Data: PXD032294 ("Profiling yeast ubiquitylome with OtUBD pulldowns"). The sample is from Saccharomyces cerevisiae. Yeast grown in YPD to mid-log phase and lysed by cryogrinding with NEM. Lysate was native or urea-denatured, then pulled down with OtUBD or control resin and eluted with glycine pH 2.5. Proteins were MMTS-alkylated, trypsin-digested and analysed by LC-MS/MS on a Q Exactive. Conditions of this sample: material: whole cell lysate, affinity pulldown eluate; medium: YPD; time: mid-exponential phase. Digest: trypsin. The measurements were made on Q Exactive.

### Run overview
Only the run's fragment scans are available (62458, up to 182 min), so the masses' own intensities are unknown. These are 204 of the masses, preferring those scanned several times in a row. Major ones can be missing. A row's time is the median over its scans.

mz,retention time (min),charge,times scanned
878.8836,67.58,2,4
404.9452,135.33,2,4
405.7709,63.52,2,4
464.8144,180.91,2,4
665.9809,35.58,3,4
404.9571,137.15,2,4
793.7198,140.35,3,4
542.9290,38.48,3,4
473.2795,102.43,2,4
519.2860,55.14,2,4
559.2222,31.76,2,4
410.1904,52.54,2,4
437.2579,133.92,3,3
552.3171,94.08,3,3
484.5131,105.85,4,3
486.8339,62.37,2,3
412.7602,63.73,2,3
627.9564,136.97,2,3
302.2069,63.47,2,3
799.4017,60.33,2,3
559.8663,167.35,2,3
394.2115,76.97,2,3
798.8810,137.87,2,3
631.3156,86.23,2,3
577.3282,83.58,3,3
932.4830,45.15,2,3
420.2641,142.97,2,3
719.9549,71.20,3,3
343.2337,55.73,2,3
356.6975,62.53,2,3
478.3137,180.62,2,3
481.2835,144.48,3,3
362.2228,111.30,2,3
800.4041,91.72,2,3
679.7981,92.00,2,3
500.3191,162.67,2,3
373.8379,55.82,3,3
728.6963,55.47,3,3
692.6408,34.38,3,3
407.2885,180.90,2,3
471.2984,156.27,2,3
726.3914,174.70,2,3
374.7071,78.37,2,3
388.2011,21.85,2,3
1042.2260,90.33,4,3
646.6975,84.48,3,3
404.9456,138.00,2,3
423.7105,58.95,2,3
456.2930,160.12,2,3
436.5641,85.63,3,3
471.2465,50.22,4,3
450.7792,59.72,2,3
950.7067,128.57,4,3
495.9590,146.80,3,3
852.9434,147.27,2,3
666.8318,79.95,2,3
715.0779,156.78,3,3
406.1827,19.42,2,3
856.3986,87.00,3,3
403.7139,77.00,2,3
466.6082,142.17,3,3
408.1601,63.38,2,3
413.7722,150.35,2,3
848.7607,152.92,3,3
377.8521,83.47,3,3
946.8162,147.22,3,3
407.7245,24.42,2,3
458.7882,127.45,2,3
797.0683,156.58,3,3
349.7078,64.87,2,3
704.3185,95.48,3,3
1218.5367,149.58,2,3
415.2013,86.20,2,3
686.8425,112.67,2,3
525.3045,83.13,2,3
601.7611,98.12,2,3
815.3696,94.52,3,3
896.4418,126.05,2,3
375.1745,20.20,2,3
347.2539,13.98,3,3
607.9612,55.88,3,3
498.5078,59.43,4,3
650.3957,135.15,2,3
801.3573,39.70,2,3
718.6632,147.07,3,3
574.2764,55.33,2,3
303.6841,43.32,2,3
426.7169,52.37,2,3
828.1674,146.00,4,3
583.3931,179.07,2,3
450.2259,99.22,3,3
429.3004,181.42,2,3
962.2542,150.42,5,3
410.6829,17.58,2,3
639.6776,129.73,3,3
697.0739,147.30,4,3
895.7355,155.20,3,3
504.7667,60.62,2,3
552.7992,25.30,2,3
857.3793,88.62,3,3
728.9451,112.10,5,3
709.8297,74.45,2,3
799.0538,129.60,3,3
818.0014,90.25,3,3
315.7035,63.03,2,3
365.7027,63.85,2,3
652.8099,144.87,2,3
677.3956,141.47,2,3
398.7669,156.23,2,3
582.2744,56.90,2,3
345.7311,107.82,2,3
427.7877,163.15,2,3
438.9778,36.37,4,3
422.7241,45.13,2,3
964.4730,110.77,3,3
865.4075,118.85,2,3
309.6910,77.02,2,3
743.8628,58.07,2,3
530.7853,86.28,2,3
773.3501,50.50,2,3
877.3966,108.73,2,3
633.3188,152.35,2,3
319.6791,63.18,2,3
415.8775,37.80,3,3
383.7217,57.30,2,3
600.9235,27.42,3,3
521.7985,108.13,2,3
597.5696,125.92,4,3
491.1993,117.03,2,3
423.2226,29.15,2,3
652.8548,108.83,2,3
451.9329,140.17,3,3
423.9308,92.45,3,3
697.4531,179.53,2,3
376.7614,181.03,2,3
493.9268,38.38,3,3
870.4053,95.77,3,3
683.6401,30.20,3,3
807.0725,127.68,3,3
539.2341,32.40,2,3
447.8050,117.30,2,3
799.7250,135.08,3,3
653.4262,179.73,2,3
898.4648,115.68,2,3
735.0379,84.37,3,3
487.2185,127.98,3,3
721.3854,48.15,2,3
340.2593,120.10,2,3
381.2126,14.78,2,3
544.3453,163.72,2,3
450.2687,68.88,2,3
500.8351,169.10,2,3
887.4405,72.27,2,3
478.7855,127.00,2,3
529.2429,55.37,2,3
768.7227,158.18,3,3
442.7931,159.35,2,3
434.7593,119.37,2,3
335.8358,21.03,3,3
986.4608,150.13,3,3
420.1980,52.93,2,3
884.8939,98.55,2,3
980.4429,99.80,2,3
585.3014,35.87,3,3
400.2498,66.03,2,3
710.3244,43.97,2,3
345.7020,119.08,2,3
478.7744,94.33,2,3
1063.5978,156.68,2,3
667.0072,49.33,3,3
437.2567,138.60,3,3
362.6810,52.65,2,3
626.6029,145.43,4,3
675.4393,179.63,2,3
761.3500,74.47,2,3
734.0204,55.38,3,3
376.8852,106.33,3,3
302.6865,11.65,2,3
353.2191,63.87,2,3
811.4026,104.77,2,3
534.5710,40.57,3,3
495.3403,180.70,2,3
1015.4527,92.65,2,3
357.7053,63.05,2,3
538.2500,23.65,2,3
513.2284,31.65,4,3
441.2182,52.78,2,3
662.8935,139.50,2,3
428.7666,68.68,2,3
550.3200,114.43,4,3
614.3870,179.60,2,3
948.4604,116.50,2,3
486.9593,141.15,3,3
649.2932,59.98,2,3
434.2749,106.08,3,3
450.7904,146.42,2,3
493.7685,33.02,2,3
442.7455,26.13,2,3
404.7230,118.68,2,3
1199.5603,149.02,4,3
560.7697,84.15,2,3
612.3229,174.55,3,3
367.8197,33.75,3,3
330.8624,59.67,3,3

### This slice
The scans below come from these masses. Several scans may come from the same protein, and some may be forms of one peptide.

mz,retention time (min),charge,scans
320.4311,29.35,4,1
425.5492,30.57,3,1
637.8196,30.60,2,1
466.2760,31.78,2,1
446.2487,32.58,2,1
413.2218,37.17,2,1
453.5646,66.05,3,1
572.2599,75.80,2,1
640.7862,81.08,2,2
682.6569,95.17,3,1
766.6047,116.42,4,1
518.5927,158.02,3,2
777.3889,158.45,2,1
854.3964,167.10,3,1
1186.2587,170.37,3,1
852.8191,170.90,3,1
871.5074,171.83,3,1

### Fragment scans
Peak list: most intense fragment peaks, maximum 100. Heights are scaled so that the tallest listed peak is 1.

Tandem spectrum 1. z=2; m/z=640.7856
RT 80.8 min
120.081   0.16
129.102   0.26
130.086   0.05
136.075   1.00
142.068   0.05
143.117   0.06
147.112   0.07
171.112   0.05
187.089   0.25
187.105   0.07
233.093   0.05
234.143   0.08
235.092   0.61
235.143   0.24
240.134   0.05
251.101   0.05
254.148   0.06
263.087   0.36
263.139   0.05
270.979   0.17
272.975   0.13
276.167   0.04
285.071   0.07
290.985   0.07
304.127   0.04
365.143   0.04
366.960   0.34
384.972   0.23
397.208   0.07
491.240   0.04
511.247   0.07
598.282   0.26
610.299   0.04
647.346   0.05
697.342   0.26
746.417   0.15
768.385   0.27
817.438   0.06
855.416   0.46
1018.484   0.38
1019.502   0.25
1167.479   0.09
ID: LC(mmts)YSAVSNYSK, very strong, 99%
From: Clathrin heavy chain (CHC1, P22137)
Ions assigned: 129.10 -> y1-18, 130.09 -> y1-17, 136.08 -> imm. Y, 143.12 -> internal-AV-28, 147.11 -> y1, 171.11 -> internal-AV, 187.11 -> internal-VS, 233.09 -> internal-YS-18, 234.14 -> y2, 235.09 -> a2, 251.10 -> internal-YS, 263.09 -> b2, 365.14 -> internal-SNY, 397.21 -> y3, 511.25 -> y4, 598.28 -> y5, 697.34 -> y6, 768.39 -> y7, 855.42 -> y8, 1018.48 -> y9, 1167.48 -> y10

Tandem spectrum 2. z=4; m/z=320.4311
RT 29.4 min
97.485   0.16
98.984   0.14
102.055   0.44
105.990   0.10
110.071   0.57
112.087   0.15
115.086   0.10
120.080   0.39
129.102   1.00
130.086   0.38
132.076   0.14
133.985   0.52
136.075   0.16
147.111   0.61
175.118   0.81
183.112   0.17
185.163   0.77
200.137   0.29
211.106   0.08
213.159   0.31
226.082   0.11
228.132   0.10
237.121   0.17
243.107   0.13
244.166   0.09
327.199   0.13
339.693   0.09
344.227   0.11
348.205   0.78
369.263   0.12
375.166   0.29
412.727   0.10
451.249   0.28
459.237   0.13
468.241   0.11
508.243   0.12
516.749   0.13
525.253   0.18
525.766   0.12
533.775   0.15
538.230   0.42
ID: VLNQENIHRR, very strong, 99%
From: Clathrin heavy chain (CHC1, P22137)
Ions assigned: 102.06 -> imm. E, 110.07 -> imm. H, 112.09 -> imm. R-17, 175.12 -> y1, 185.16 -> a2, 213.16 -> b2, 327.20 -> b3, 339.69 -> y5-17^2+, 348.21 -> y5^2+, 412.73 -> y6^2+, 451.25 -> y3-17, 468.24 -> y7-17^2+, 533.78 -> y8^2+

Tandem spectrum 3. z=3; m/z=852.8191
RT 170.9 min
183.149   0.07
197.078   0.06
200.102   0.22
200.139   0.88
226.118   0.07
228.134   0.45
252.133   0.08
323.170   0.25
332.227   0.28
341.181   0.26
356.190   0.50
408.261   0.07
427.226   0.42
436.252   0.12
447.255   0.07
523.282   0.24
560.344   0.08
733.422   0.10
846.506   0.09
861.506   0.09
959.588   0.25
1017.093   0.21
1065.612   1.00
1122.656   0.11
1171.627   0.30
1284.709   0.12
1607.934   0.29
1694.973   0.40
ID: NIQAPPGAISPILLYFSTLLDKGK, very strong, 99%
From: Clathrin heavy chain (CHC1, P22137)
Ions assigned: 200.10 -> internal-QA, 200.14 -> a2, 226.12 -> internal-PGA, 228.13 -> b2, 252.13 -> internal-PPG, 323.17 -> internal-APPG, 332.23 -> y3, 356.19 -> b3, 427.23 -> b4, 436.25 -> internal-PPGAI, 447.26 -> y4, 523.28 -> internal-PPGAIS, 560.34 -> y5, 861.51 -> y8, 1017.09 -> y19^2+, 1065.61 -> y20^2+, 1171.63 -> y10, 1284.71 -> y11, 1607.93 -> y14, 1694.97 -> y15

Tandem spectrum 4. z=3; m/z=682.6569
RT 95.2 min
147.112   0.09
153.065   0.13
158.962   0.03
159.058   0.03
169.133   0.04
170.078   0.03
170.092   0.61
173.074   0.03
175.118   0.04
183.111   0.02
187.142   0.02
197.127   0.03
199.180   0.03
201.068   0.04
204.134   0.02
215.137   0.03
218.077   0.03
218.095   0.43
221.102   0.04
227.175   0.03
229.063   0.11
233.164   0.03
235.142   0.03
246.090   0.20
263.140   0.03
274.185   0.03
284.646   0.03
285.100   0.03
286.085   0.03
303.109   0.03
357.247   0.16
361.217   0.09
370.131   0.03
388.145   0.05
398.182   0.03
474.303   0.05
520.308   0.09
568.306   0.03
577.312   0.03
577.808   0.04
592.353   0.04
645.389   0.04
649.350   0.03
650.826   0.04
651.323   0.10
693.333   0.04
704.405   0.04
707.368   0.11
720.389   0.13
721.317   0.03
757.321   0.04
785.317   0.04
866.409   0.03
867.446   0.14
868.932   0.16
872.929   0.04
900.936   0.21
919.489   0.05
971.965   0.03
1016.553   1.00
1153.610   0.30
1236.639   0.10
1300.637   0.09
ID: NMGGDSAIM(ox)HPSQMVISVR, very strong, 99%
From: Clathrin heavy chain (CHC1, P22137)
Ions assigned: 175.12 -> y1, 218.10 -> a2, 229.06 -> b2-17, 246.09 -> b2, 274.19 -> y2, 285.10 -> b3-18, 286.09 -> b3-17, 303.11 -> b3, 361.22 -> y3, 398.18 -> internal-IM(ox)H, 474.30 -> y4, 568.31 -> y10-18^2+, 577.31 -> y10^2+, 577.81 -> y10^2+ isotope, 650.83 -> y11^2+, 704.41 -> y6, 707.37 -> y12^2+, 868.93 -> y17-64^2+, 900.94 -> y17^2+, 919.49 -> y8, 1016.55 -> y9, 1153.61 -> y10, 1236.64 -> y11-64, 1300.64 -> y11

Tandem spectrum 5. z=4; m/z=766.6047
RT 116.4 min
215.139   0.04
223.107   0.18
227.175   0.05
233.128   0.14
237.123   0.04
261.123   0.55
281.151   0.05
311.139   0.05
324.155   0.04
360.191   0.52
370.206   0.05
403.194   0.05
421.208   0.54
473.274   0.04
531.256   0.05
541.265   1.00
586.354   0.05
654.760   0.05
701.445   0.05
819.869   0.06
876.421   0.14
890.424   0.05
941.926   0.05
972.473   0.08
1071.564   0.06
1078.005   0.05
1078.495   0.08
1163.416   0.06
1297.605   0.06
ID: KSGSNEEHKDGQPLMLMNSAM(ox)NVQPTGF, weak, 60%; KSGSNEEHKDGQPLMLM(ox)NSAMNVQPTGF, very weak, 25%
From: Clathrin heavy chain (CHC1, P22137)
Ions assigned (best match): 223.11 -> y2, 324.16 -> y3, 360.19 -> b4, 403.19 -> y4-18, 421.21 -> y4, 531.26 -> y5-18, 819.87 -> b15^2+, 876.42 -> b16^2+, 941.93 -> b17^2+, 1078.01 -> b20^2+

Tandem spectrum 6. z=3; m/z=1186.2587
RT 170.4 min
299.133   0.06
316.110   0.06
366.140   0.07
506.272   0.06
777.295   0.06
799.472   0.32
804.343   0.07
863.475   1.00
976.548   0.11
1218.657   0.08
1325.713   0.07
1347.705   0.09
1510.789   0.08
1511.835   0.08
ID: AEDPSNYENVIDIAEQAGKYEELIPFLLM(ox)AR selected as M+2, weak, 55%
From: Clathrin heavy chain (CHC1, P22137), if the peptide is right
Ions assigned: 299.13 -> internal-PSN, 316.11 -> b3, 506.27 -> y4, 777.30 -> b7, 799.47 -> y7-64, 863.48 -> y7, 976.55 -> y8, 1218.66 -> y21^2+, 1347.71 -> y11, 1510.79 -> y12

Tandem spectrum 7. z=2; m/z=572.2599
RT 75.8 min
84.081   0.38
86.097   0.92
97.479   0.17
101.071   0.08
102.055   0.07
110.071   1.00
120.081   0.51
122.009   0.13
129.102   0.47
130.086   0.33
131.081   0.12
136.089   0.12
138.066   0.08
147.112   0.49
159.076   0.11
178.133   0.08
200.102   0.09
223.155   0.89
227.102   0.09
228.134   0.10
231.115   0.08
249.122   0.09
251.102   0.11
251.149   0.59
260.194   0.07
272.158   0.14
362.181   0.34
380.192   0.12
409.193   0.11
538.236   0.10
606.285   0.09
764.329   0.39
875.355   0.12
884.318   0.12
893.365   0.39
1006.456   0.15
ID: HIEPEEC(mmts)LK, very strong, 99%
From: Adenine deaminase (AAH1, P53909)
Ions assigned: 84.08 -> imm. K-17, 86.10 -> imm. L/I, 102.06 -> imm. E, 110.07 -> imm. H, 129.10 -> y1-18, 130.09 -> y1-17, 147.11 -> y1, 223.16 -> a2, 227.10 -> internal-EP, 251.15 -> b2, 260.19 -> y2, 362.18 -> b3-18, 380.19 -> b3, 409.19 -> y3, 538.24 -> y4, 606.29 -> b5, 764.33 -> y6, 875.36 -> y7-18, 884.32 -> b7, 893.37 -> y7, 1006.46 -> y8

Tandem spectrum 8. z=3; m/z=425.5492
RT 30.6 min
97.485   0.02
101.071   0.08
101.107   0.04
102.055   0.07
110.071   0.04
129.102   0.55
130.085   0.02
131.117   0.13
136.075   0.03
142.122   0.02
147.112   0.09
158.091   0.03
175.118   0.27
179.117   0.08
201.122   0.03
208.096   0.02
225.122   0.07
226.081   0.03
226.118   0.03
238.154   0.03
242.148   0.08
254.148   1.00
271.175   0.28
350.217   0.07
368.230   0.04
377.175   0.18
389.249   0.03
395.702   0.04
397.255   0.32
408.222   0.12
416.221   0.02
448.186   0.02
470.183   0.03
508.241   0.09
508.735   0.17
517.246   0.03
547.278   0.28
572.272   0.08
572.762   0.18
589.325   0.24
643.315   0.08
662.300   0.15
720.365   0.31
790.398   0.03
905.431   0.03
ID: LQQDKDGLSDR, very strong, 99%
From: ABC transporter ATP-binding protein ARB1 (ARB1, P40024)
Ions assigned: 101.07 -> imm. Q, 101.11 -> imm. K, 158.09 -> y1-17, 175.12 -> y1, 225.12 -> b2-17, 242.15 -> b2, 377.18 -> y3, 395.70 -> y7^2+, 508.24 -> y9-18^2+, 508.74 -> y9-17^2+, 517.25 -> y9^2+, 547.28 -> y5, 572.27 -> y10-18^2+, 572.76 -> y10-17^2+, 662.30 -> y6, 790.40 -> y7, 905.43 -> y8

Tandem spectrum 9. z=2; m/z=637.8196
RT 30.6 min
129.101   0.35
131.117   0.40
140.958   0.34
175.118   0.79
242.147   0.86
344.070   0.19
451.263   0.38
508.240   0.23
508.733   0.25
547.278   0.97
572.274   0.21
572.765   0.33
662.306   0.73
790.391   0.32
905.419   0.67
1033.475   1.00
The same neutral mass as scan 8, in a different charge state and at about the same time. Recurring here: scan 8's b2, y1, y5, y6, y7 and y8.
ID: LQQDKDGLSDR, very strong, 99%
From: ABC transporter ATP-binding protein ARB1 (ARB1, P40024)
Ions assigned: 175.12 -> y1, 242.15 -> b2, 508.24 -> y9-18^2+, 508.73 -> y9-17^2+, 547.28 -> y5, 572.27 -> y10-18^2+, 572.77 -> y10-17^2+, 662.31 -> y6, 790.39 -> y7, 905.42 -> y8, 1033.48 -> y9

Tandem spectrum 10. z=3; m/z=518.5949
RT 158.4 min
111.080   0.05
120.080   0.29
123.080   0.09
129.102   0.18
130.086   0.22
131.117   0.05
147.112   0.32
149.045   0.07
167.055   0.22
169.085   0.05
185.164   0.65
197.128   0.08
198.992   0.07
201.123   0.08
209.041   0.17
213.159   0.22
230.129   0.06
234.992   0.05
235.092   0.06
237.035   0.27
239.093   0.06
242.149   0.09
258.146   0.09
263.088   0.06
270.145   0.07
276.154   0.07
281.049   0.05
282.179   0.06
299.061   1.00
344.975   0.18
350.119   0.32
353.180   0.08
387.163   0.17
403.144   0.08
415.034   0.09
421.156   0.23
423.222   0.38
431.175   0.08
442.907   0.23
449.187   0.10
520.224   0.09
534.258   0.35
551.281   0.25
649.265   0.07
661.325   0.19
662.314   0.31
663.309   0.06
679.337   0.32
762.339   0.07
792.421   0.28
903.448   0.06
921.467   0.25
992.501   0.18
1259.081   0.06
ID: VISC(mmts)LAELQQFEK, very strong, 99%
From: Clathrin heavy chain (CHC1, P22137)
Ions assigned: 120.08 -> imm. F, 129.10 -> y1-18, 130.09 -> y1-17, 147.11 -> y1, 185.16 -> a2, 201.12 -> internal-IS, 209.04 -> internal-SC(mmts)-28, 213.16 -> b2, 235.09 -> internal-C(mmts)L-28, 237.04 -> internal-SC(mmts), 242.15 -> internal-LQ, 258.15 -> y2-18, 263.09 -> internal-C(mmts)L, 276.15 -> y2, 282.18 -> b3-18, 350.12 -> internal-ISC(mmts), 421.16 -> internal-SC(mmts)LA, 423.22 -> y3, 431.18 -> b4-18, 449.19 -> b4, 534.26 -> y4-17, 551.28 -> y4, 661.33 -> y5-18, 662.31 -> y5-17, 679.34 -> y5, 792.42 -> y6, 903.45 -> y7-18, 921.47 -> y7, 992.50 -> y8

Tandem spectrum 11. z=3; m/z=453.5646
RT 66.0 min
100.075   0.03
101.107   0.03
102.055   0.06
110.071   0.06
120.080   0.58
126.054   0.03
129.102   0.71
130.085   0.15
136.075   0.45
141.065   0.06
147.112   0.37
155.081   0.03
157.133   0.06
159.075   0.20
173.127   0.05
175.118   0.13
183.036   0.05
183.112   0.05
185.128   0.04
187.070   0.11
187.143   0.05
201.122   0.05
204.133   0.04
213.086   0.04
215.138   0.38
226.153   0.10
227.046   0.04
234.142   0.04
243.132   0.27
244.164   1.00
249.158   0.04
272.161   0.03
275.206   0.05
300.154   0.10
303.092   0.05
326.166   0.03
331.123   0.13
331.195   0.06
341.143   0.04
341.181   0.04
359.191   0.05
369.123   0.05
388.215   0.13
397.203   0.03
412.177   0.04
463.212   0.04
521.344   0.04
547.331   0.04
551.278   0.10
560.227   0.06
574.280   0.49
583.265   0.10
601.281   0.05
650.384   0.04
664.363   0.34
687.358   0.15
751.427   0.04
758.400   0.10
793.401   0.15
ID: DAIETAAISQDPK, very strong, 99%
From: Clathrin heavy chain (CHC1, P22137)
Ions assigned: 101.11 -> imm. K, 102.06 -> imm. E, 129.10 -> y1-18, 130.09 -> y1-17, 147.11 -> y1, 159.08 -> a2, 187.07 -> b2, 226.15 -> y2-18, 244.16 -> y2, 272.16 -> a3, 300.15 -> b3, 331.12 -> internal-SQD, 341.14 -> internal-QDP, 341.18 -> y3-18, 359.19 -> y3, 574.28 -> y5, 583.27 -> b6-18, 601.28 -> b6, 687.36 -> y6, 758.40 -> y7

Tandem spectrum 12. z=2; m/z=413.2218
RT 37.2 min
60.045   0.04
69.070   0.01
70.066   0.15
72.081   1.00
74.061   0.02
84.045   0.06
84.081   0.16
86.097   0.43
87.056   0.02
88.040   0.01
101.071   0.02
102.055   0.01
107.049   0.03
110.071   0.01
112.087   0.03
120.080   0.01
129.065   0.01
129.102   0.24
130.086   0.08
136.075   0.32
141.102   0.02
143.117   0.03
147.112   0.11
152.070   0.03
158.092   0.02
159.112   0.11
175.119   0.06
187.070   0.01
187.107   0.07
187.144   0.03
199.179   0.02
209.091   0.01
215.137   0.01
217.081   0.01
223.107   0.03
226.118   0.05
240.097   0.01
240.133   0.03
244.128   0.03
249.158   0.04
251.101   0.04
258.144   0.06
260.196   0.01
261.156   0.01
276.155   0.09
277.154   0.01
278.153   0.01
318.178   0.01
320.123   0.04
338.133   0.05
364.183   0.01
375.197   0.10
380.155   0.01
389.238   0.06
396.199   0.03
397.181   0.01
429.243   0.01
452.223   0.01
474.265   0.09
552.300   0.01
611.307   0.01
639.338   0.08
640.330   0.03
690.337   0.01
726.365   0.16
ID: VSSYIEK, very strong, 99%
From: Clathrin heavy chain (CHC1, P22137)
Ions assigned: 60.05 -> imm. S, 72.08 -> imm. V, 84.05 -> imm. E-18, 84.08 -> imm. K-17, 86.10 -> imm. L/I, 102.06 -> imm. E, 129.10 -> y1-18, 130.09 -> y1-17, 136.08 -> imm. Y, 147.11 -> y1, 159.11 -> a2, 187.11 -> b2, 223.11 -> internal-SY-28, 249.16 -> internal-YI-28, 251.10 -> internal-SY, 258.14 -> y2-18, 276.16 -> y2, 277.15 -> internal-YI, 320.12 -> internal-SSY-18, 338.13 -> internal-SSY, 364.18 -> internal-SYI, 389.24 -> y3, 552.30 -> y4, 639.34 -> y5, 726.37 -> y6

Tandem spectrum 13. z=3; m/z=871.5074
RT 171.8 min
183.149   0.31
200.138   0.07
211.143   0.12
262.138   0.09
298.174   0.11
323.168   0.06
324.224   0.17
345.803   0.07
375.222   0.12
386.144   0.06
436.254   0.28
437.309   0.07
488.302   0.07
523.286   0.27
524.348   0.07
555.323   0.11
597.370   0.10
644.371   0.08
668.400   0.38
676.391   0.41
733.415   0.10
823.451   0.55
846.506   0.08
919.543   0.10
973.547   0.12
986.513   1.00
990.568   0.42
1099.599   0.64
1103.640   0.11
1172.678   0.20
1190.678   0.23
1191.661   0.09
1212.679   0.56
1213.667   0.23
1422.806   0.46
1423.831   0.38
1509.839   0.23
ID: LKNIQAPPGAISPILLYFSTLLDK, very strong, 99%
From: Clathrin heavy chain (CHC1, P22137)
Ions assigned: 183.15 -> internal-PI-28, 211.14 -> internal-PI, 262.14 -> y2, 298.17 -> internal-ISP, 323.17 -> internal-APPG, 324.22 -> internal-PIL, 375.22 -> y3, 436.25 -> internal-PPGAI, 437.31 -> internal-PILL, 488.30 -> y4, 523.29 -> internal-PPGAIS, 597.37 -> b5, 644.37 -> b13^2+, 668.40 -> b6, 676.39 -> y6, 823.45 -> y7, 919.54 -> b9, 973.55 -> b10-17, 986.51 -> y8, 990.57 -> b10, 1099.60 -> y9, 1103.64 -> b11, 1172.68 -> b12-18, 1190.68 -> b12, 1212.68 -> y10, 1422.81 -> y12, 1509.84 -> y13

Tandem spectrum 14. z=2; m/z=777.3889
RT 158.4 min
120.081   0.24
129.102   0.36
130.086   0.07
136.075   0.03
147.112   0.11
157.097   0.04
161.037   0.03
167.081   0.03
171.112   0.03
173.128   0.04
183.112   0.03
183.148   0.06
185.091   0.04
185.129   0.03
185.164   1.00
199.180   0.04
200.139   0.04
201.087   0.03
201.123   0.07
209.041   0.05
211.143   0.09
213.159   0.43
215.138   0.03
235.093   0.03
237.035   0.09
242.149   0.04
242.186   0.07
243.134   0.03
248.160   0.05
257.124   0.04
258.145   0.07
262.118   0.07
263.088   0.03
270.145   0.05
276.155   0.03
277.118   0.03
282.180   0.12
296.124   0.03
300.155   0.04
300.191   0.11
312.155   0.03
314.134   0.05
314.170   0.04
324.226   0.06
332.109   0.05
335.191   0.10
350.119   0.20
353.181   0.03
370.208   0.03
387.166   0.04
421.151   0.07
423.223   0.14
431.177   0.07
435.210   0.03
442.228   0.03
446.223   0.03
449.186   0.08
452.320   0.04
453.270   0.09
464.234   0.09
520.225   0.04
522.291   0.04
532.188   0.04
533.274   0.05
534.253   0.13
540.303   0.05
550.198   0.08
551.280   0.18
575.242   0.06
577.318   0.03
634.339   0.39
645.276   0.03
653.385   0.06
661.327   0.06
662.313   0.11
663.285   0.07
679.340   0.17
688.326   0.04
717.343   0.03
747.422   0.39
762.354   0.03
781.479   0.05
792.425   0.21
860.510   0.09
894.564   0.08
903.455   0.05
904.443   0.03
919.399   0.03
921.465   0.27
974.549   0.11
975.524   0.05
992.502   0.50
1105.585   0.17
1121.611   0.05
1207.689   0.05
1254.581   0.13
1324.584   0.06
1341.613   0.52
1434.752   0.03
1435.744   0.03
Same neutral mass as scan 10, at another charge and at about the same time. Recurring here: scan 10's y1, y2, y3, y4, y5, y6, y7 and y8.
ID: VISC(mmts)LAELQQFEK, very strong, 99%
From: Clathrin heavy chain (CHC1, P22137)
Ions assigned: 120.08 -> imm. F, 129.10 -> y1-18, 130.09 -> y1-17, 147.11 -> y1, 173.13 -> internal-IS-28, 183.11 -> internal-IS-18, 185.13 -> internal-LA, 185.16 -> a2, 201.09 -> internal-AE, 201.12 -> internal-IS, 209.04 -> internal-SC(mmts)-28, 213.16 -> b2, 215.14 -> internal-EL-28, 235.09 -> internal-C(mmts)L-28, 237.04 -> internal-SC(mmts), 242.15 -> internal-LQ, 243.13 -> internal-EL, 257.12 -> internal-QQ, 258.15 -> y2-18, 263.09 -> internal-C(mmts)L, 276.16 -> y2, 277.12 -> internal-FE, 282.18 -> b3-18, 300.19 -> b3, 314.17 -> internal-LAE, 332.11 -> internal-ISC(mmts)-18, 350.12 -> internal-ISC(mmts), 370.21 -> internal-LQQ, 423.22 -> y3, 431.18 -> b4-18, 442.23 -> internal-AELQ, 449.19 -> b4, 533.27 -> y4-18, 534.25 -> y4-17, 551.28 -> y4, 661.33 -> y5-18, 662.31 -> y5-17, 679.34 -> y5, 762.35 -> b7, 792.43 -> y6, 903.46 -> y7-18, 904.44 -> y7-17, 921.47 -> y7, 992.50 -> y8, 1105.59 -> y9, 1254.58 -> y10, 1324.58 -> y11-17, 1341.61 -> y11

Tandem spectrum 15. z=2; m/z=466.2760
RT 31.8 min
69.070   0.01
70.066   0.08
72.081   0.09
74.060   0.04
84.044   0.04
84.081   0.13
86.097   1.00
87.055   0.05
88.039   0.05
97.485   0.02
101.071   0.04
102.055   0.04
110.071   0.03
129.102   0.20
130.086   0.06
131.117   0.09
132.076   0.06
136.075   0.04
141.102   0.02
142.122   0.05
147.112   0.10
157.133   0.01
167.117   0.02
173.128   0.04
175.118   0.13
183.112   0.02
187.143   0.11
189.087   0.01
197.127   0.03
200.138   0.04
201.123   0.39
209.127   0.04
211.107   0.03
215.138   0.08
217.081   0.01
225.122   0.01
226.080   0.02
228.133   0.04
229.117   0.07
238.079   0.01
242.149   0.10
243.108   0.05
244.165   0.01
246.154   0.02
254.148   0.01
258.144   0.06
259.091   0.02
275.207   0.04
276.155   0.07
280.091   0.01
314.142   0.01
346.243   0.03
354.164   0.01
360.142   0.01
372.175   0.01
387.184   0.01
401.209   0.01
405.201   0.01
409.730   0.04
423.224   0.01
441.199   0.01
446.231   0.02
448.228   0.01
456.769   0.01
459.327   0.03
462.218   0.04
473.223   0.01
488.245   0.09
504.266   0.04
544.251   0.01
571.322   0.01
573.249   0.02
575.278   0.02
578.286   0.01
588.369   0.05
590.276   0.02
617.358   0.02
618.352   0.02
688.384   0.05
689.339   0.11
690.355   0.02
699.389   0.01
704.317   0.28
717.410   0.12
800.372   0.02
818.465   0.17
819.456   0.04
ID: ITEELAKK, very strong, 99%
From: Clathrin heavy chain (CHC1, P22137)
Ions assigned: 74.06 -> imm. T, 84.04 -> imm. E-18, 84.08 -> imm. K-17, 86.10 -> imm. L/I, 102.06 -> imm. E, 129.10 -> y1-18, 130.09 -> y1-17, 147.11 -> y1, 187.14 -> a2, 197.13 -> b2-18, 215.14 -> b2, 275.21 -> y2, 346.24 -> y3, 354.16 -> internal-EEL-18, 372.18 -> internal-EEL, 409.73 -> y7^2+, 459.33 -> y4, 473.22 -> b4, 588.37 -> y5, 717.41 -> y6, 818.47 -> y7

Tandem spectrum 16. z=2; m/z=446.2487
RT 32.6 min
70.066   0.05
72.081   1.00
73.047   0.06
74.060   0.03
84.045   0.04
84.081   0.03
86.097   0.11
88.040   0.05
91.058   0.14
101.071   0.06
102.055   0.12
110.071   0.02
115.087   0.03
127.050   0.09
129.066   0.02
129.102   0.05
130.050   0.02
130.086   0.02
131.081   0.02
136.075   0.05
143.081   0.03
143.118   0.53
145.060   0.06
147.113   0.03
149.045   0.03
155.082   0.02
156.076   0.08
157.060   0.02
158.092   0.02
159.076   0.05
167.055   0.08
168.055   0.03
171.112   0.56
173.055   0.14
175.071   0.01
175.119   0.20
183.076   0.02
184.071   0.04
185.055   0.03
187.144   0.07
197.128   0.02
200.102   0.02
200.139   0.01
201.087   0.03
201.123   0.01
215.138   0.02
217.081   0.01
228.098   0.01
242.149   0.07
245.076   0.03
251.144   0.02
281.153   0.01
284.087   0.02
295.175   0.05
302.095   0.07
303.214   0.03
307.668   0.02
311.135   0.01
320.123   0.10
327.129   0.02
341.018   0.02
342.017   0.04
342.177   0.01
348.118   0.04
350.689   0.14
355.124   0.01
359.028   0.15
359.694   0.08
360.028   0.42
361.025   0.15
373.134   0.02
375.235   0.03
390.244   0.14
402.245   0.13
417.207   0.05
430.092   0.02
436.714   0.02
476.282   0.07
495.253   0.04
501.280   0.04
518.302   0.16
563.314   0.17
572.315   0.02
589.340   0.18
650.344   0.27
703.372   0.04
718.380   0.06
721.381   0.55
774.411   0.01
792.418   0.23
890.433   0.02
ID: VAASSTSLR, very strong, 99%
From: Clathrin heavy chain (CHC1, P22137)
Ions assigned: 72.08 -> imm. V, 74.06 -> imm. T, 86.10 -> imm. L/I, 115.09 -> internal-AA-28, 131.08 -> internal-AS-28, 143.08 -> internal-AA, 143.12 -> a2, 157.06 -> internal-SS-18, 158.09 -> y1-17, 159.08 -> internal-AS, 171.11 -> b2, 175.07 -> internal-SS, 175.12 -> y1, 201.12 -> internal-SL, 242.15 -> b3, 375.24 -> y3, 476.28 -> y4, 563.31 -> y5, 650.34 -> y6, 703.37 -> y7-18, 721.38 -> y7, 774.41 -> y8-18, 792.42 -> y8

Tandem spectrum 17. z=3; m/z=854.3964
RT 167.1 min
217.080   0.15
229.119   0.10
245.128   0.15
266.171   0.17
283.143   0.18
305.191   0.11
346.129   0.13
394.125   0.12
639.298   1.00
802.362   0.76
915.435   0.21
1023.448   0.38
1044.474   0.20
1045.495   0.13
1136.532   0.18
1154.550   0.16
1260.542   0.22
ID: EFPHGDSLASLFSEEIYPFC(mmts)VK, strong, 90%
From: Vacuolar protein sorting-associated protein 75 (VPS75, P53853)
Ions assigned: 217.08 -> internal-SE, 245.13 -> internal-FP, 394.13 -> internal-PFC(mmts), 639.30 -> y5, 802.36 -> y6, 915.44 -> y7, 1023.45 -> b10-18, 1044.47 -> y8, 1136.53 -> b11-18, 1154.55 -> b11, 1260.54 -> y10

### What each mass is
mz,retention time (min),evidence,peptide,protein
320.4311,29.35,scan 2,VLNQENIHRR,CHC1
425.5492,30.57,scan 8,LQQDKDGLSDR,ARB1
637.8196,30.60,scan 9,LQQDKDGLSDR,ARB1
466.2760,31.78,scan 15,ITEELAKK,CHC1
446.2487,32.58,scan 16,VAASSTSLR,CHC1
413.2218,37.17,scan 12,VSSYIEK,CHC1
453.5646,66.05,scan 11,DAIETAAISQDPK,CHC1
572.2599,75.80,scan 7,HIEPEEC(mmts)LK,AAH1
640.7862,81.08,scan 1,LC(mmts)YSAVSNYSK,CHC1
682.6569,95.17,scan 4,NMGGDSAIM(ox)HPSQMVISVR,CHC1
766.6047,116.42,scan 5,KSGSNEEHKDGQPLMLMNSAM(ox)NVQPTGF (site uncertain),CHC1
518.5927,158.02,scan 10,VISC(mmts)LAELQQFEK,CHC1
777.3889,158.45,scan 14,VISC(mmts)LAELQQFEK,CHC1
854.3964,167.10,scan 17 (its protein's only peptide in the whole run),EFPHGDSLASLFSEEIYPFC(mmts)VK,VPS75 (rests on one peptide)
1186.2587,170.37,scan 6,AEDPSNYENVIDIAEQAGKYEELIPFLLM(ox)AR selected as M+2 (uncertain),"CHC1, if the peptide is right"
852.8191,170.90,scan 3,NIQAPPGAISPILLYFSTLLDKGK,CHC1
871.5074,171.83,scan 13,LKNIQAPPGAISPILLYFSTLLDK,CHC1

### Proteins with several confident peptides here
- Scans 1, 2, 3, 4, 5, 10, 11, 12, 13, 14, 15 and 16: 11 peptides of Clathrin heavy chain (CHC1, P22137). These scans cover residues 64-82, 389-397, 405-430, 492-504, 965-974, 1046-1052, 1222-1232, 1542-1554 and 1619-1653 of its 1653 residues. Scan 6 may belong here too.